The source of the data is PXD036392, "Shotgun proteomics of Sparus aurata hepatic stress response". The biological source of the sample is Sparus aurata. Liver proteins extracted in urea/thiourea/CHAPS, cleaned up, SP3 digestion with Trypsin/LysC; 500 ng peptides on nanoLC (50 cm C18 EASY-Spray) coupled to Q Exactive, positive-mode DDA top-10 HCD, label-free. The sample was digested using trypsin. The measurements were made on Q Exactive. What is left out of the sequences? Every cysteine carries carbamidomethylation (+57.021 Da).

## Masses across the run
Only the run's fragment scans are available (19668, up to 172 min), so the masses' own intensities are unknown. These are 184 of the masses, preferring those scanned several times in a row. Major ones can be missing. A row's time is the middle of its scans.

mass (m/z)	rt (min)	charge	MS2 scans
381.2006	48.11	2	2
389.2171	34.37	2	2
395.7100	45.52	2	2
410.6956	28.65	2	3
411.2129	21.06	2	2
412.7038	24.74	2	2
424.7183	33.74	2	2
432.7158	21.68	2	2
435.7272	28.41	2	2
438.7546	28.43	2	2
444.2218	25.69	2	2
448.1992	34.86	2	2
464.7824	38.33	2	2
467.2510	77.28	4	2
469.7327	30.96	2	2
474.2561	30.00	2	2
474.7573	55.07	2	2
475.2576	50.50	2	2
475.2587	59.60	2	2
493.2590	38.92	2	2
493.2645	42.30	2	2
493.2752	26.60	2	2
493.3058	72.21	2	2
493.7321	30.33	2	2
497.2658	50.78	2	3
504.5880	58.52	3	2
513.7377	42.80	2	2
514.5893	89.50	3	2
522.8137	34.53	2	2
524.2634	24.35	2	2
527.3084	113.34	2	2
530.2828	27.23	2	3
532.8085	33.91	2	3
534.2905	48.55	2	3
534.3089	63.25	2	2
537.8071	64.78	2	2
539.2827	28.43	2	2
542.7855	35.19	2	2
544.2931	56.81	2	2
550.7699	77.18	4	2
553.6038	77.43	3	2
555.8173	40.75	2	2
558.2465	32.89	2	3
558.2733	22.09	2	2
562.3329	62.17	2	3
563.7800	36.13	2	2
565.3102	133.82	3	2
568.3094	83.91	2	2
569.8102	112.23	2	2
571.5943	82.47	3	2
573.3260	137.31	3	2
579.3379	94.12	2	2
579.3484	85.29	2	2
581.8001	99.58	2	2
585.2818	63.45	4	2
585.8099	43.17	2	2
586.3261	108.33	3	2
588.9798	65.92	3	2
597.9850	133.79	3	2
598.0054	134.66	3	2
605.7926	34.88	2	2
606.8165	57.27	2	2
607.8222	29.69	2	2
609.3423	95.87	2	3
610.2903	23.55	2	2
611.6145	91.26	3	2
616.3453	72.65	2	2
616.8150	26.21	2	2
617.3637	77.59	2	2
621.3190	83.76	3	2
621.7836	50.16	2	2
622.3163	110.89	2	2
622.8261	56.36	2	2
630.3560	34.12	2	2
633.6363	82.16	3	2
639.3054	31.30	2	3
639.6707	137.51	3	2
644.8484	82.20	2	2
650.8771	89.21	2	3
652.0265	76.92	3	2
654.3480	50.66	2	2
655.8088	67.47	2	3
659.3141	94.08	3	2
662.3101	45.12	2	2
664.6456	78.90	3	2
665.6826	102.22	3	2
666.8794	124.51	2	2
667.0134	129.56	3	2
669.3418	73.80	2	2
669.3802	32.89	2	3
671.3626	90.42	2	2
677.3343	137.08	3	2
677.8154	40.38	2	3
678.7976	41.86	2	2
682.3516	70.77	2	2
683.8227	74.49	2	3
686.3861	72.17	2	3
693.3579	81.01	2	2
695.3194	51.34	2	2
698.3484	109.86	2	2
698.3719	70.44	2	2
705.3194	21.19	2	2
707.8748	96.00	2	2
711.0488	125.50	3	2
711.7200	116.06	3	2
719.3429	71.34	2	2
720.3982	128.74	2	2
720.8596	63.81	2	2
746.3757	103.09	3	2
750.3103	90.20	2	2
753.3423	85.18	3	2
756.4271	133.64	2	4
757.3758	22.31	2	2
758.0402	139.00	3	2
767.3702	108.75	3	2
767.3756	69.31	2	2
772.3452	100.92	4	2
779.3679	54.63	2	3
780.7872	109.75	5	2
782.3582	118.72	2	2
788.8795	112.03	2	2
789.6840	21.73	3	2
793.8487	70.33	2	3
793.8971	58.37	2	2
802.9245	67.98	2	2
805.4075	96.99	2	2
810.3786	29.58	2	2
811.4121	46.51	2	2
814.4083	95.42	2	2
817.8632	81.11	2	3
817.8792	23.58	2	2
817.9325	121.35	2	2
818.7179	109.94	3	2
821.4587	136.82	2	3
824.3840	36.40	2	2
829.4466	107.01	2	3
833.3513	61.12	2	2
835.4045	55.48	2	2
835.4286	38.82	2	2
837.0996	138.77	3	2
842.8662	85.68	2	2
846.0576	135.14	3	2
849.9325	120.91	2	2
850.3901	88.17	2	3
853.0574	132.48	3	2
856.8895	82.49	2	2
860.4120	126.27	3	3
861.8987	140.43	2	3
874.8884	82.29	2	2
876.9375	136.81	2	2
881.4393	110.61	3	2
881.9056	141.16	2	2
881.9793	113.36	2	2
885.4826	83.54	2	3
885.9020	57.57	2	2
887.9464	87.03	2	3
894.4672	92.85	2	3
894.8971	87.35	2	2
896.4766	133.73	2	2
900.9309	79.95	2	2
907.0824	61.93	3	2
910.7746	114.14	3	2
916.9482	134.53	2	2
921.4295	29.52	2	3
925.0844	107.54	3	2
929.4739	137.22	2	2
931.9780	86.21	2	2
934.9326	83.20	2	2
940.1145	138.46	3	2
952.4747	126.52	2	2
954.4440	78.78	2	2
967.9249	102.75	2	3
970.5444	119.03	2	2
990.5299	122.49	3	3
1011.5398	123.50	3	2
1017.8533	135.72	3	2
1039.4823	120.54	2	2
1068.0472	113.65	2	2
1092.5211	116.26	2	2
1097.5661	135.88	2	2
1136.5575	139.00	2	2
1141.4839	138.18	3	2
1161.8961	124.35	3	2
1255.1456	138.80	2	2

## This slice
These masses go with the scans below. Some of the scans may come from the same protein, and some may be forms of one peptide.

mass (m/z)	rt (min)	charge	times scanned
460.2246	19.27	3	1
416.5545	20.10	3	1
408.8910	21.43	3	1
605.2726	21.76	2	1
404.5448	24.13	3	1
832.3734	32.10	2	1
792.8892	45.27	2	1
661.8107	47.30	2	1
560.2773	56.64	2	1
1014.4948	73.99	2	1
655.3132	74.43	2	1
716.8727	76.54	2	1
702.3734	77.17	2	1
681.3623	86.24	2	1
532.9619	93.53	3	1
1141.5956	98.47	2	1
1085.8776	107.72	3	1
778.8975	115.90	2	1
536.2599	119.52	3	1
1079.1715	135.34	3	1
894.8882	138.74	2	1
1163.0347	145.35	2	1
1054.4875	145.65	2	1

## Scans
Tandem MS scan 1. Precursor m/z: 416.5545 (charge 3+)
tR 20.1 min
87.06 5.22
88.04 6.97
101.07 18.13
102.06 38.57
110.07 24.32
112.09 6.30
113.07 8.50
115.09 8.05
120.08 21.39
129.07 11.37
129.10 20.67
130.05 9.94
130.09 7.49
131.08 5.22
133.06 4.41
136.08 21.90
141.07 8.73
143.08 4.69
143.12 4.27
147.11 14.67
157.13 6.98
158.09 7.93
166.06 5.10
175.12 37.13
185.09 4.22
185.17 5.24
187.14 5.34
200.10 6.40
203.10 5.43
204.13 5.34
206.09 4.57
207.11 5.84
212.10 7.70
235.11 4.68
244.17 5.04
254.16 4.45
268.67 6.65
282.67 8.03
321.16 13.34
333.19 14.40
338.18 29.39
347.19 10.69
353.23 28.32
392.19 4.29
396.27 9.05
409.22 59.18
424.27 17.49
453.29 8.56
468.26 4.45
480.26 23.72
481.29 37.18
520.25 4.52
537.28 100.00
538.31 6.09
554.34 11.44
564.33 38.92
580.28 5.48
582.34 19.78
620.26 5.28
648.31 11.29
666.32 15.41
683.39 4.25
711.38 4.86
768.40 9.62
Peak assignments:
101.07 int(AG-CO)
102.06 imm(E)
112.09 imm(R-NH3)
115.09 int(AA-CO)
129.07 int(AG)
136.08 imm(Y)
143.08 int(AA)
158.09 y1-NH3
175.12 y1
200.10 int(GAA)
207.11 int(AY-CO)
235.11 int(AY)
254.16 b2
282.67 b6-H2O^2
321.16 y2-NH3
338.18 y2
347.19 b7-H2O^2
353.23 b3
392.19 y3-NH3
396.27 a4
409.22 y3
424.27 b4
453.29 a5
480.26 y4
481.29 b5
520.25 y5-NH3
537.28 y5
554.34 a6
564.33 b6-H2O
582.34 b6
648.31 y6-H2O
666.32 y6
683.39 a7
711.38 b7
768.40 b8
Best candidate: RPVAGTEGAAYR
P(correct): 99%

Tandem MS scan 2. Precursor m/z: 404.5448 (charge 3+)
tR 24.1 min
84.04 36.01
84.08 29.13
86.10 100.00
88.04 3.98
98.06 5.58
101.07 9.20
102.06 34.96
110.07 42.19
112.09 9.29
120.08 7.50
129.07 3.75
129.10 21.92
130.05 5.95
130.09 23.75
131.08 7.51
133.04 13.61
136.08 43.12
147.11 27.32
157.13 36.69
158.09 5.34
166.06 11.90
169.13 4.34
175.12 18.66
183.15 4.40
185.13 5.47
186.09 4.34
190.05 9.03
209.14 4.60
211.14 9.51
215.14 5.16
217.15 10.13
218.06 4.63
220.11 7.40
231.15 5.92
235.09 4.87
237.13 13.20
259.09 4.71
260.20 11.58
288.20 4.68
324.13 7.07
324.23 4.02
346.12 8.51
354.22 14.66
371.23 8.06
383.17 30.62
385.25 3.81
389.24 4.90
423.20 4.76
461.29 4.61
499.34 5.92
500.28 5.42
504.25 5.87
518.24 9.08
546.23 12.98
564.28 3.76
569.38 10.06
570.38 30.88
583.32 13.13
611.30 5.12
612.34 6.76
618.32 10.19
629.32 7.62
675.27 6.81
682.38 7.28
Peak assignments:
84.04 imm(E-H2O)
84.08 imm(K-NH3)
86.10 imm(L/I)
101.07 imm(Q)
102.06 imm(E)
110.07 imm(H)
129.10 y1-H2O
130.09 y1-NH3
133.04 imm(C(cam))
147.11 y1
157.13 a2
185.13 b2
260.20 y2
324.13 int(GHE)
346.12 int(CGQ)
371.23 y3-H2O
389.24 y3
423.20 int(VGHE)
583.32 y5
682.38 y6
Best candidate: ALCGQVGHEIK
P(correct): 99%

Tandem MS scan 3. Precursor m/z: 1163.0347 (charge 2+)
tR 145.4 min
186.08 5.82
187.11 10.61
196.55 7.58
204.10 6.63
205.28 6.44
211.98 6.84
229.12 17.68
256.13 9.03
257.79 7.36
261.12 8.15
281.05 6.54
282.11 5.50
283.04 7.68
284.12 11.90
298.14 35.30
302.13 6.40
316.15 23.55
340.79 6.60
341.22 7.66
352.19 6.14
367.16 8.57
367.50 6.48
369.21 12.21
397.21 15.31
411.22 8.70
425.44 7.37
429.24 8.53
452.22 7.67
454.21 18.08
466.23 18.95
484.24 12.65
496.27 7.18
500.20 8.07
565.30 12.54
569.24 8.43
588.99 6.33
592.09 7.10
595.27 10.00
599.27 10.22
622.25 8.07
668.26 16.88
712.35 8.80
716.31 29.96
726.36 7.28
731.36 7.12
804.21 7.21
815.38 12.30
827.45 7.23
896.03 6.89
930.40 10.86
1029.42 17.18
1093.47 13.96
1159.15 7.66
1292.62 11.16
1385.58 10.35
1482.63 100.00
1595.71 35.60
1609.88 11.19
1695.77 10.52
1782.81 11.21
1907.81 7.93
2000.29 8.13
Peak assignments:
187.11 int(SV)
229.12 b2
261.12 int(PY)
284.12 int(DSV-H2O)
298.14 b3-H2O
302.13 int(DSV)
316.15 b3
397.21 b4-H2O
429.24 int(ESVL)
454.21 y3
569.24 y4
668.26 int(PYEYD)
712.35 b7-H2O
716.31 y5
815.38 y6
930.40 y7
1093.47 y8
1385.58 y10
1482.63 y11
1595.71 y12
Best candidate: LDSVESVLPYEYDVFDFCK
P(correct): 99%

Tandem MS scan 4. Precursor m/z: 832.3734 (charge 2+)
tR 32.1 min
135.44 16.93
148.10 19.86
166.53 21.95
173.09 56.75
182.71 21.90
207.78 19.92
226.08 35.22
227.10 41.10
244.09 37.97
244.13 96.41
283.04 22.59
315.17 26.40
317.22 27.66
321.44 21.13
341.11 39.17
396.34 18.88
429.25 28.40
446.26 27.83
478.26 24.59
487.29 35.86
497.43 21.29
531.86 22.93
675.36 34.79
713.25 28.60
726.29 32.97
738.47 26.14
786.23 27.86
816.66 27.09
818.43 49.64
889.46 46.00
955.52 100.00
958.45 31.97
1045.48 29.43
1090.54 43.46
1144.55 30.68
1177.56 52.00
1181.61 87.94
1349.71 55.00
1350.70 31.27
Peak assignments:
226.08 b2-H2O
244.09 b2
317.22 y3
341.11 b3-H2O
446.26 y4
818.43 y8
889.46 y9
1090.54 y11
1177.56 y12
Best candidate: ENDQSSNADSAVEAVK
P(correct): 90%

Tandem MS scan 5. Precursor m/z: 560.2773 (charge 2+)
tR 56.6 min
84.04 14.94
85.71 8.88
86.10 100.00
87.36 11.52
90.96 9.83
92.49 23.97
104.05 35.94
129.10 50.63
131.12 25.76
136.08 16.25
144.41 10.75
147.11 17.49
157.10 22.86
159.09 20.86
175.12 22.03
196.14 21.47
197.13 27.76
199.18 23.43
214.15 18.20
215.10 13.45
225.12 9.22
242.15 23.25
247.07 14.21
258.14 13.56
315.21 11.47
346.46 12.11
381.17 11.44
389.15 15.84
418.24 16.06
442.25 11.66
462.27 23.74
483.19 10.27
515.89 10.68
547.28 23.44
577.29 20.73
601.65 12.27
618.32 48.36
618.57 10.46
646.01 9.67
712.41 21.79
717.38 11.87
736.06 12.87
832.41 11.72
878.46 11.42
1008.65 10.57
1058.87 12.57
Peak assignments:
84.04 imm(E-H2O)
104.05 imm(M)
129.10 a2
157.10 b2
175.12 y1
418.24 y4
547.28 y5
618.32 y6
717.38 y7
832.41 y8
Best candidate: GVMDVAESGVR
P(correct): 99%

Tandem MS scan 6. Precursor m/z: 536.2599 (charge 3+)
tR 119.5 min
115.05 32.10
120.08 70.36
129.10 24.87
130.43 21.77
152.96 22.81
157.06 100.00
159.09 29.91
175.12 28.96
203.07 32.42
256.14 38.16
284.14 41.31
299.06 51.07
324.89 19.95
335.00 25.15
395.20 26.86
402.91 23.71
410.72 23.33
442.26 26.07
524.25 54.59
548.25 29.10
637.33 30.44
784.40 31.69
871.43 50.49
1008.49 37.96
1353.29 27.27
Peak assignments:
120.08 imm(F)
159.09 imm(W)
175.12 y1
203.07 b2
256.14 int(PW-CO)
284.14 int(PW)
395.20 y3
524.25 y4
637.33 y5
784.40 y6
871.43 y7
1008.49 y8
Best candidate: SDPWLHSFLEGYR
P(correct): 99%

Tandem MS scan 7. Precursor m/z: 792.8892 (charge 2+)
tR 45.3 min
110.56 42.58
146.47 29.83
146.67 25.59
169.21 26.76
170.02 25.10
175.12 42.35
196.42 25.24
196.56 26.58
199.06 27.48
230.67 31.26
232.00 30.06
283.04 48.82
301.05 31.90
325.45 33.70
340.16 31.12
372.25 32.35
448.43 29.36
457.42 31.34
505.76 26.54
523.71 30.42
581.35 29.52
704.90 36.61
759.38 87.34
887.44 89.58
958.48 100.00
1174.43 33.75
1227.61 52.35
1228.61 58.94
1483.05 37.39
Peak assignments: none made
Best candidate: no reliable match

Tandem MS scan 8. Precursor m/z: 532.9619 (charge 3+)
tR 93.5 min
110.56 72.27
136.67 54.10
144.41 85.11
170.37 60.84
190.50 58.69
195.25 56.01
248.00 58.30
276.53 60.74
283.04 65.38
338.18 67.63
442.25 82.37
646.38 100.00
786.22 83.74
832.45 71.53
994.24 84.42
Peak assignments:
338.18 b3
646.38 y6
832.45 y8
Best candidate: HSILSQVGEGILSTR
P(correct): 60%
Lower-ranked matches: something else, probability 40%

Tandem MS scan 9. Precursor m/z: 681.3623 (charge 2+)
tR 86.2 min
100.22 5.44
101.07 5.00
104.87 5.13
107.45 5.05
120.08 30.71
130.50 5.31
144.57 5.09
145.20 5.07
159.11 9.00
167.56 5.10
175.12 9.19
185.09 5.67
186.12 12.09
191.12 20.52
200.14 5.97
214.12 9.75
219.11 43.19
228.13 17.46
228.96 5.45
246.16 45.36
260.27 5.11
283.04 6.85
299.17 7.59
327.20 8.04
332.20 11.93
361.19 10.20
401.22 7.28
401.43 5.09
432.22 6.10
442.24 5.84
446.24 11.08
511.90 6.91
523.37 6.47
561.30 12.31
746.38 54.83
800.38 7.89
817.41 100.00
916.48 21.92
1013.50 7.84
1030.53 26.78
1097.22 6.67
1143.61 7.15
Peak assignments:
101.07 imm(Q)
120.08 imm(F)
175.12 y1
186.12 int(NV-CO)
191.12 a2
200.14 int(LN-CO)
214.12 int(NV)
219.11 b2
228.13 int(LN)
246.16 y2
299.17 int(ALN)
327.20 int(LNV)
332.20 b3
361.19 y3
446.24 b4
561.30 y5
746.38 y7
800.38 y8-NH3
817.41 y8
916.48 y9
1013.50 y10-NH3
1030.53 y10
1143.61 y11
Best candidate: FALNVAGQSLDAR
P(correct): 99%

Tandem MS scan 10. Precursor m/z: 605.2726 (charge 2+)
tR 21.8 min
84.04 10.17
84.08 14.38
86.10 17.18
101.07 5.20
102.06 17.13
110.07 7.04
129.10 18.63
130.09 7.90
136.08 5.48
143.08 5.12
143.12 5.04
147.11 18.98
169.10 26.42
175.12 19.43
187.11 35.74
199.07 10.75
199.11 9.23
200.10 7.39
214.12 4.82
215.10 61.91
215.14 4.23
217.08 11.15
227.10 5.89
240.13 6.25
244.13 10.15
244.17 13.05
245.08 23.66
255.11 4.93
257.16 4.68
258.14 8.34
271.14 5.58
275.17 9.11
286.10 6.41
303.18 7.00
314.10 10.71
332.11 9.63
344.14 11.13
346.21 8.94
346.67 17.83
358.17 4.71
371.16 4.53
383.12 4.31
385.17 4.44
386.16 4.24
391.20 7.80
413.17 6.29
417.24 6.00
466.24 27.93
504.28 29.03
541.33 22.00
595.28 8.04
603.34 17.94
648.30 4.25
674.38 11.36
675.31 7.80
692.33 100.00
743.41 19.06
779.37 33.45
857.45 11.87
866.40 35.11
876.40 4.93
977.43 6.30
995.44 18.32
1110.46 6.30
Peak assignments:
84.04 imm(E-H2O)
101.07 imm(Q)
102.06 imm(E)
136.08 imm(Y)
175.12 y1
187.11 a2
199.07 int(ES-H2O)
199.11 int(PE-CO)
215.10 b2
217.08 int(ES)
227.10 int(PE)
245.08 int(DE)
303.18 y2
314.10 int(DES-H2O)
332.11 int(DES)
344.14 b3
346.67 y5^2
413.17 b4-H2O
466.24 y3
595.28 y4
675.31 y5-NH3
692.33 y5
779.37 y6
866.40 y7
977.43 y8-H2O
995.44 y8
1110.46 y9
Best candidate: VDESSPEYQR
P(correct): 99%

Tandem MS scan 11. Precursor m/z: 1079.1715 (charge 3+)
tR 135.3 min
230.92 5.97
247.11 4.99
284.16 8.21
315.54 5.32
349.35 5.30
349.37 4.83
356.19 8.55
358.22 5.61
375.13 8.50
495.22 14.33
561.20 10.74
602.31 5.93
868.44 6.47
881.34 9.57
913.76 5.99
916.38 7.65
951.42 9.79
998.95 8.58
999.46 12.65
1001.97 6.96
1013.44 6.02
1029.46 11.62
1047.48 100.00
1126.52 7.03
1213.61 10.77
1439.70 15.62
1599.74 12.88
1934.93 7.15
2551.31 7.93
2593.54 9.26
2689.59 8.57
Peak assignments:
356.19 int(LNQ)
375.13 int(CDV)
495.22 int(PPGQD)
561.20 b5
602.31 y5
916.38 b8
998.95 y17^2
999.46 y17^2+i
1029.46 b9
1047.48 y18^2
1213.61 y10
1439.70 y12
1599.74 y13
Best candidate: DACDVLNQLIPPGQDCPEPLHTYGLPCR
P(correct): 90%

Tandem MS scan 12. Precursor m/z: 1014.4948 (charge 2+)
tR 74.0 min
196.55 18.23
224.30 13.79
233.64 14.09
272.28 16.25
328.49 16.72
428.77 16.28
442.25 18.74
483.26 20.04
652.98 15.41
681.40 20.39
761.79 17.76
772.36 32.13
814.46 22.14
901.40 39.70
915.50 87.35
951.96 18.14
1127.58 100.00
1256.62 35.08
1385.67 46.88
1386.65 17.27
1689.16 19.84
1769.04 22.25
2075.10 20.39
Peak assignments:
772.36 b6
814.46 y7
901.40 b7
915.50 y8
1127.58 y10
1256.62 y11
1385.67 y12
Best candidate: ITQYHEEPDTPCVLGLR
P(correct): 90%

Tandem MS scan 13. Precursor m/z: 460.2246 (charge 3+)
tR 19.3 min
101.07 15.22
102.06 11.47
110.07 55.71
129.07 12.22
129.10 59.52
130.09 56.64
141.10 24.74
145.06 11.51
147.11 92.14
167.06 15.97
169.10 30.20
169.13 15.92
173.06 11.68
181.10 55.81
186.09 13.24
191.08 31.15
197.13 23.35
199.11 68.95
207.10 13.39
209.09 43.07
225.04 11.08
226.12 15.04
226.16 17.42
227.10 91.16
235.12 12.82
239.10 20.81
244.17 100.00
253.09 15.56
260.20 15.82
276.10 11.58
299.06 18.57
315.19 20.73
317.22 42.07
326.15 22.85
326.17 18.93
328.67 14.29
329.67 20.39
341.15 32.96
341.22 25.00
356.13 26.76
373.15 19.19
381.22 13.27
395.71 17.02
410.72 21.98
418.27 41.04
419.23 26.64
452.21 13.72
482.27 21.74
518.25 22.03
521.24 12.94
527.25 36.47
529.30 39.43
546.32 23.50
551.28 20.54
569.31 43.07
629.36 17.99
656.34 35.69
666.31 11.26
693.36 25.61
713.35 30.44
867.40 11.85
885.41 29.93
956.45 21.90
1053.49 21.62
Peak assignments:
102.06 imm(E)
110.07 imm(H)
129.10 y1-H2O
130.09 y1-NH3
147.11 y1
169.13 a2
197.13 b2
226.12 int(PAG)
226.16 y2-H2O
244.17 y2
326.15 int(STH)
326.17 b3
328.67 y6^2
341.15 int(PAGD)
381.22 y3
452.21 int(PEPAG)
482.27 y4
518.25 y11-H2O^2
527.25 y11^2
551.28 b6
569.31 y5
656.34 y6
666.31 b7
713.35 y7
867.40 y9-H2O
885.41 y9
956.45 y10
1053.49 y11
Best candidate: VPEPAGDGSSTHPK
P(correct): 99%

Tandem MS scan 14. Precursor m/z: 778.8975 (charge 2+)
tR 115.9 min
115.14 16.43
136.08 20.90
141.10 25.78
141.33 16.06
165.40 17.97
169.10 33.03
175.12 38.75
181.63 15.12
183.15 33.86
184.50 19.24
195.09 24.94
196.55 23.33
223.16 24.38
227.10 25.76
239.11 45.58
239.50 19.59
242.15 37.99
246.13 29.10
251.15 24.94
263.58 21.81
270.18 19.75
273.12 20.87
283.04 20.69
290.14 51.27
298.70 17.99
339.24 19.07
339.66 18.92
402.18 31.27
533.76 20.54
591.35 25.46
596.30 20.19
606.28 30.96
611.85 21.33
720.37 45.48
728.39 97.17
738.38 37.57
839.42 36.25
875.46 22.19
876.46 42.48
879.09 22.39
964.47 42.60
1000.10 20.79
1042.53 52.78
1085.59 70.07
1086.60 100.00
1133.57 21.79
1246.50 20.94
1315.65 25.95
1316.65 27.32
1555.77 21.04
Peak assignments:
175.12 y1
242.15 b2
273.12 y2-NH3
290.14 y2
402.18 b3
728.39 y6
839.42 y7-NH3
1042.53 y8
1315.65 y10
1316.65 y10+i
Best candidate: LQCLWQPIIDDR
P(correct): 99%
Looks chimeric with: HILSDATPEPALPLGVLTSENR (3+), giving b2 251.15, y5 606.28, b7 738.38, y8 875.46, b9 964.47, y10 1085.59

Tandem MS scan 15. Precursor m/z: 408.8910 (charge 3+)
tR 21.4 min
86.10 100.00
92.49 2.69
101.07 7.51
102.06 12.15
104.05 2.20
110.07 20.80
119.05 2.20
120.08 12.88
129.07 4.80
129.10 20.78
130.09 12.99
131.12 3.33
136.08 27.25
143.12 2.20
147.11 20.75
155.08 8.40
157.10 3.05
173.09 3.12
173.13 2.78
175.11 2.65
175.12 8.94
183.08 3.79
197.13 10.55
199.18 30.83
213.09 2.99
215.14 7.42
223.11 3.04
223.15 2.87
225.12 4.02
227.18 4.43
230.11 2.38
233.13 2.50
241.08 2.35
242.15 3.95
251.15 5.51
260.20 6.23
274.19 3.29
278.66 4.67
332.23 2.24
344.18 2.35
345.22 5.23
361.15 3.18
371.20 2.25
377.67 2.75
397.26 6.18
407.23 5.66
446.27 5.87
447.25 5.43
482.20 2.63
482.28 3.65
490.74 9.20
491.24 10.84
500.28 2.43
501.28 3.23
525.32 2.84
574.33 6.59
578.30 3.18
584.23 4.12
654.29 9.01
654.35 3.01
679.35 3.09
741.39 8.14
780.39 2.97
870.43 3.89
Peak assignments:
86.10 imm(L/I)
101.07 imm(Q)
102.06 imm(E)
110.07 imm(H)
129.10 y1-H2O
130.09 y1-NH3
147.11 y1
199.18 a2
223.15 int(HL-CO)
227.18 b2
242.15 int(IQ)
251.15 int(HL)
260.20 y2
371.20 y6^2
397.26 y3
482.20 int(SEQH)
490.74 y8-H2O^2
491.24 y8-NH3^2
525.32 y4
654.35 y5
741.39 y6
870.43 y7
Best candidate: LIQESEQHLK
P(correct): 99%

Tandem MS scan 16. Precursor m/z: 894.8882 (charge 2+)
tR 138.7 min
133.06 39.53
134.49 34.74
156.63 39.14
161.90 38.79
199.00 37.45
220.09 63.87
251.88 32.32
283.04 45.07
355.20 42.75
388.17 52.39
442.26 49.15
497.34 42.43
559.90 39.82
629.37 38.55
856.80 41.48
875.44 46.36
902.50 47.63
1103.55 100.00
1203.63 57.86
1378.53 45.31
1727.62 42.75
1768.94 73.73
Peak assignments:
133.06 y1
220.09 y2
388.17 b3
Best candidate: VCQYNNWISSVMSSN
P(correct): 60%
Lower-ranked matches: something else, probability 40%

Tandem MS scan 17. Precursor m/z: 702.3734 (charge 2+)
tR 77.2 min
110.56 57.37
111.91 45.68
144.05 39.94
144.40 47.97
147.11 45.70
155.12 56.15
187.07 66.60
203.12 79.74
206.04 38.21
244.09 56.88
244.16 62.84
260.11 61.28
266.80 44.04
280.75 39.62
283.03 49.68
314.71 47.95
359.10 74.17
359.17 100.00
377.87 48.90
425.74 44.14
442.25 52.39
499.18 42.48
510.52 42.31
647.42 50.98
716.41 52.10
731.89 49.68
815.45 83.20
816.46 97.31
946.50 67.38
Peak assignments: none made
Best candidate: not identified

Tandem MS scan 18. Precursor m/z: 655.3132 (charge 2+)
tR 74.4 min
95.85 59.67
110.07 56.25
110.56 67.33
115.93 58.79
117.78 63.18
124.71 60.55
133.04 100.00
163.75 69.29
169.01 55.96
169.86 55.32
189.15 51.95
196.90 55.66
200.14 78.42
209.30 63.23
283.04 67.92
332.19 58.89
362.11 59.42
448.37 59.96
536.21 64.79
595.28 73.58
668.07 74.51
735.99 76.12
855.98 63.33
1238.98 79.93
Peak assignments: none made
Best candidate: no reliable match

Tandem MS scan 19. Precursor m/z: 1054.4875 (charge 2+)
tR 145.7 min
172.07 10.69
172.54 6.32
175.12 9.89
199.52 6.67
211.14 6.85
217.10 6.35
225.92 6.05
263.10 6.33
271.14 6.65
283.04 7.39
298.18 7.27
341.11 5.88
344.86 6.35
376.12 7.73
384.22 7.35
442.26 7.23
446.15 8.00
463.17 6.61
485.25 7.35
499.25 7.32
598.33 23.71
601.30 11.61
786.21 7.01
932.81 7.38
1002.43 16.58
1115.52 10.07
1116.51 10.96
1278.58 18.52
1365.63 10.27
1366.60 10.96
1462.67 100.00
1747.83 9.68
Peak assignments:
172.07 int(GN)
175.12 y1
211.14 int(LP)
263.10 b2
271.14 int(VGN)
298.18 int(LPS)
384.22 int(VGNL)
485.25 y3
598.33 y4
1002.43 y7
1115.52 y8
1278.58 y9
1462.67 y11
Best candidate: FDVGNLPSYIECDLYFR
P(correct): 90%

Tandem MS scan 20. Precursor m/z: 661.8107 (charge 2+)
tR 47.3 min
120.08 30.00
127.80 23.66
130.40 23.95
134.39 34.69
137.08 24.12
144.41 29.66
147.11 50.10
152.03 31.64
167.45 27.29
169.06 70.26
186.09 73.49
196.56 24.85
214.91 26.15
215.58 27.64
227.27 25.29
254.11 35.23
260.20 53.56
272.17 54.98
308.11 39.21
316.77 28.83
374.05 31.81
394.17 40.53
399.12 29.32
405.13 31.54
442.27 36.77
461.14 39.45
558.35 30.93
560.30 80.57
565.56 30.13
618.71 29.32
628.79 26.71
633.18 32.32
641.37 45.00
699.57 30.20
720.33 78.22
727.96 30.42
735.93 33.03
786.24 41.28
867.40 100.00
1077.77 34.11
Peak assignments:
120.08 imm(F)
147.11 y1
169.06 b2-NH3
186.09 b2
260.20 y2
560.30 y6
720.33 y7
867.40 y8
Best candidate: GQNGVFCGGADIK
P(correct): 99%

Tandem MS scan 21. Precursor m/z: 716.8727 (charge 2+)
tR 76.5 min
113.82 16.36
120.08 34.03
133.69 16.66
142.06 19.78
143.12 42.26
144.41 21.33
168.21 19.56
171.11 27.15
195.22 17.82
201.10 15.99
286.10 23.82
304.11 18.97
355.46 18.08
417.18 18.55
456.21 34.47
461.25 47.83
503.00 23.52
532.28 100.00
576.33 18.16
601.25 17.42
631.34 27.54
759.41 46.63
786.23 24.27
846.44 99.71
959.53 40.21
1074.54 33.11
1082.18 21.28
Peak assignments:
143.12 a2
171.11 b2
286.10 int(TSD-H2O)
304.11 int(TSD)
456.21 b5-H2O
461.25 y5
532.28 y6
631.34 y7
759.41 y8
846.44 y9
959.53 y10
1074.54 y11
Best candidate: GLTSDLSQVAGSAAR
P(correct): 99%

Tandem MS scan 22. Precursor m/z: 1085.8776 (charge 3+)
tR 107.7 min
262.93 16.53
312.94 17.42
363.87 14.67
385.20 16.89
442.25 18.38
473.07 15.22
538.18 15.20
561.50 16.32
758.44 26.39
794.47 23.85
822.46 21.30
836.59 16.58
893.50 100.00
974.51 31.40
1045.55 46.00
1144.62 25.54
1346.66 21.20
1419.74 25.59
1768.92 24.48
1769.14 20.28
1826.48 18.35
Peak assignments:
385.20 b3
758.44 y7
794.47 a7
822.46 b7
893.50 b8
974.51 y9
1045.55 y10
1144.62 y11
1346.66 y13
1419.74 b14
Best candidate: RPMPLNIAPSGDGLSTSTNSDVASEANLEALK
P(correct): 90%

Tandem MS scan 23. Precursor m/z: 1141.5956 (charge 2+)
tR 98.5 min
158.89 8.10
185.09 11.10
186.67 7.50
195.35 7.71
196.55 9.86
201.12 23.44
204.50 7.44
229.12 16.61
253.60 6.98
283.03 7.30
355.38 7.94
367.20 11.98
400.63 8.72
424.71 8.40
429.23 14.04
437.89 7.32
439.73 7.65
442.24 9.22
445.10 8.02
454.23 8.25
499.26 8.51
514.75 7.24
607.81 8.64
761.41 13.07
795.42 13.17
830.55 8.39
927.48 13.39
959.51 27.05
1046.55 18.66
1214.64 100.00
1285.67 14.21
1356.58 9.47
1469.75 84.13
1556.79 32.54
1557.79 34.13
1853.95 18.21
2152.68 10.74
Peak assignments:
185.09 int(SP)
201.12 a2
229.12 b2
429.23 b4
454.23 int(PASPT)
607.81 y12^2
761.41 y7
795.42 b8-H2O
927.48 y19^2
959.51 y9
1046.55 y10
1214.64 y12
1285.67 y13
1469.75 y15
1556.79 y16
1557.79 y16+i
1853.95 y19
Best candidate: DIISPSLSPSAPASPTPTSTLSR
P(correct): 90%

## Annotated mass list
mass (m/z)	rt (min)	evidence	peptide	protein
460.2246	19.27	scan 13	VPEPAGDGSSTHPK	ADD1
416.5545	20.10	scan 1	RPVAGTEGAAYR	TES
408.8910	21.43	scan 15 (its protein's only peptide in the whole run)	LIQESEQHLK	TCERG1 (rests on one peptide)
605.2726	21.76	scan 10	VDESSPEYQR	ADD1
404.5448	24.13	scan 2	ALCGQVGHEIK	XRN2
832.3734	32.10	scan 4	ENDQSSNADSAVEAVK	larp1b
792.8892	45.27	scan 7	unassigned	-
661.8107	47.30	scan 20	GQNGVFCGGADIK	EHHADH
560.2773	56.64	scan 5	GVMDVAESGVR	plin3
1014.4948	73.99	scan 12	ITQYHEEPDTPCVLGLR	si:dkey-69o16.5
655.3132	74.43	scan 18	unassigned	-
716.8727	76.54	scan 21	GLTSDLSQVAGSAAR	EIF3F
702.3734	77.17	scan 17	unassigned	-
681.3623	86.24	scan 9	FALNVAGQSLDAR	EHHADH
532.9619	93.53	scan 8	HSILSQVGEGILSTR (uncertain)	Ubiquinol-cytochrome c reductase core protein 2a (A0A671XZB4), if the peptide is right
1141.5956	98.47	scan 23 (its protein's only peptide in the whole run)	DIISPSLSPSAPASPTPTSTLSR	CAVIN2 (rests on one peptide)
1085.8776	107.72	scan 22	RPMPLNIAPSGDGLSTSTNSDVASEANLEALK	map2k2b
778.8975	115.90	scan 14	LQCLWQPIIDDR	trypsin (A0A671W1D8)
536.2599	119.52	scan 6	SDPWLHSFLEGYR	EHHADH
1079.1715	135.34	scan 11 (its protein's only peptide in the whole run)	DACDVLNQLIPPGQDCPEPLHTYGLPCR	GM2A (rests on one peptide)
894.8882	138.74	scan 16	VCQYNNWISSVMSSN (uncertain)	trypsin (A0A671W1D8), if the peptide is right
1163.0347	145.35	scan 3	LDSVESVLPYEYDVFDFCK	tm9sf5
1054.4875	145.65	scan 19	FDVGNLPSYIECDLYFR	Zgc:136439 (A0A671V241)

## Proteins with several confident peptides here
- Scans 6, 9 and 20: 3 peptides of Peroxisomal bifunctional enzyme (EHHADH, A0A671Z256). These scans cover residues 52-64, 183-195 and 588-600 of its 719 residues.
- Scans 10 and 13: 2 peptides of Alpha-adducin (ADD1, A0A671VZS0). These scans cover residues 28-37 and 355-368 of its 790 residues.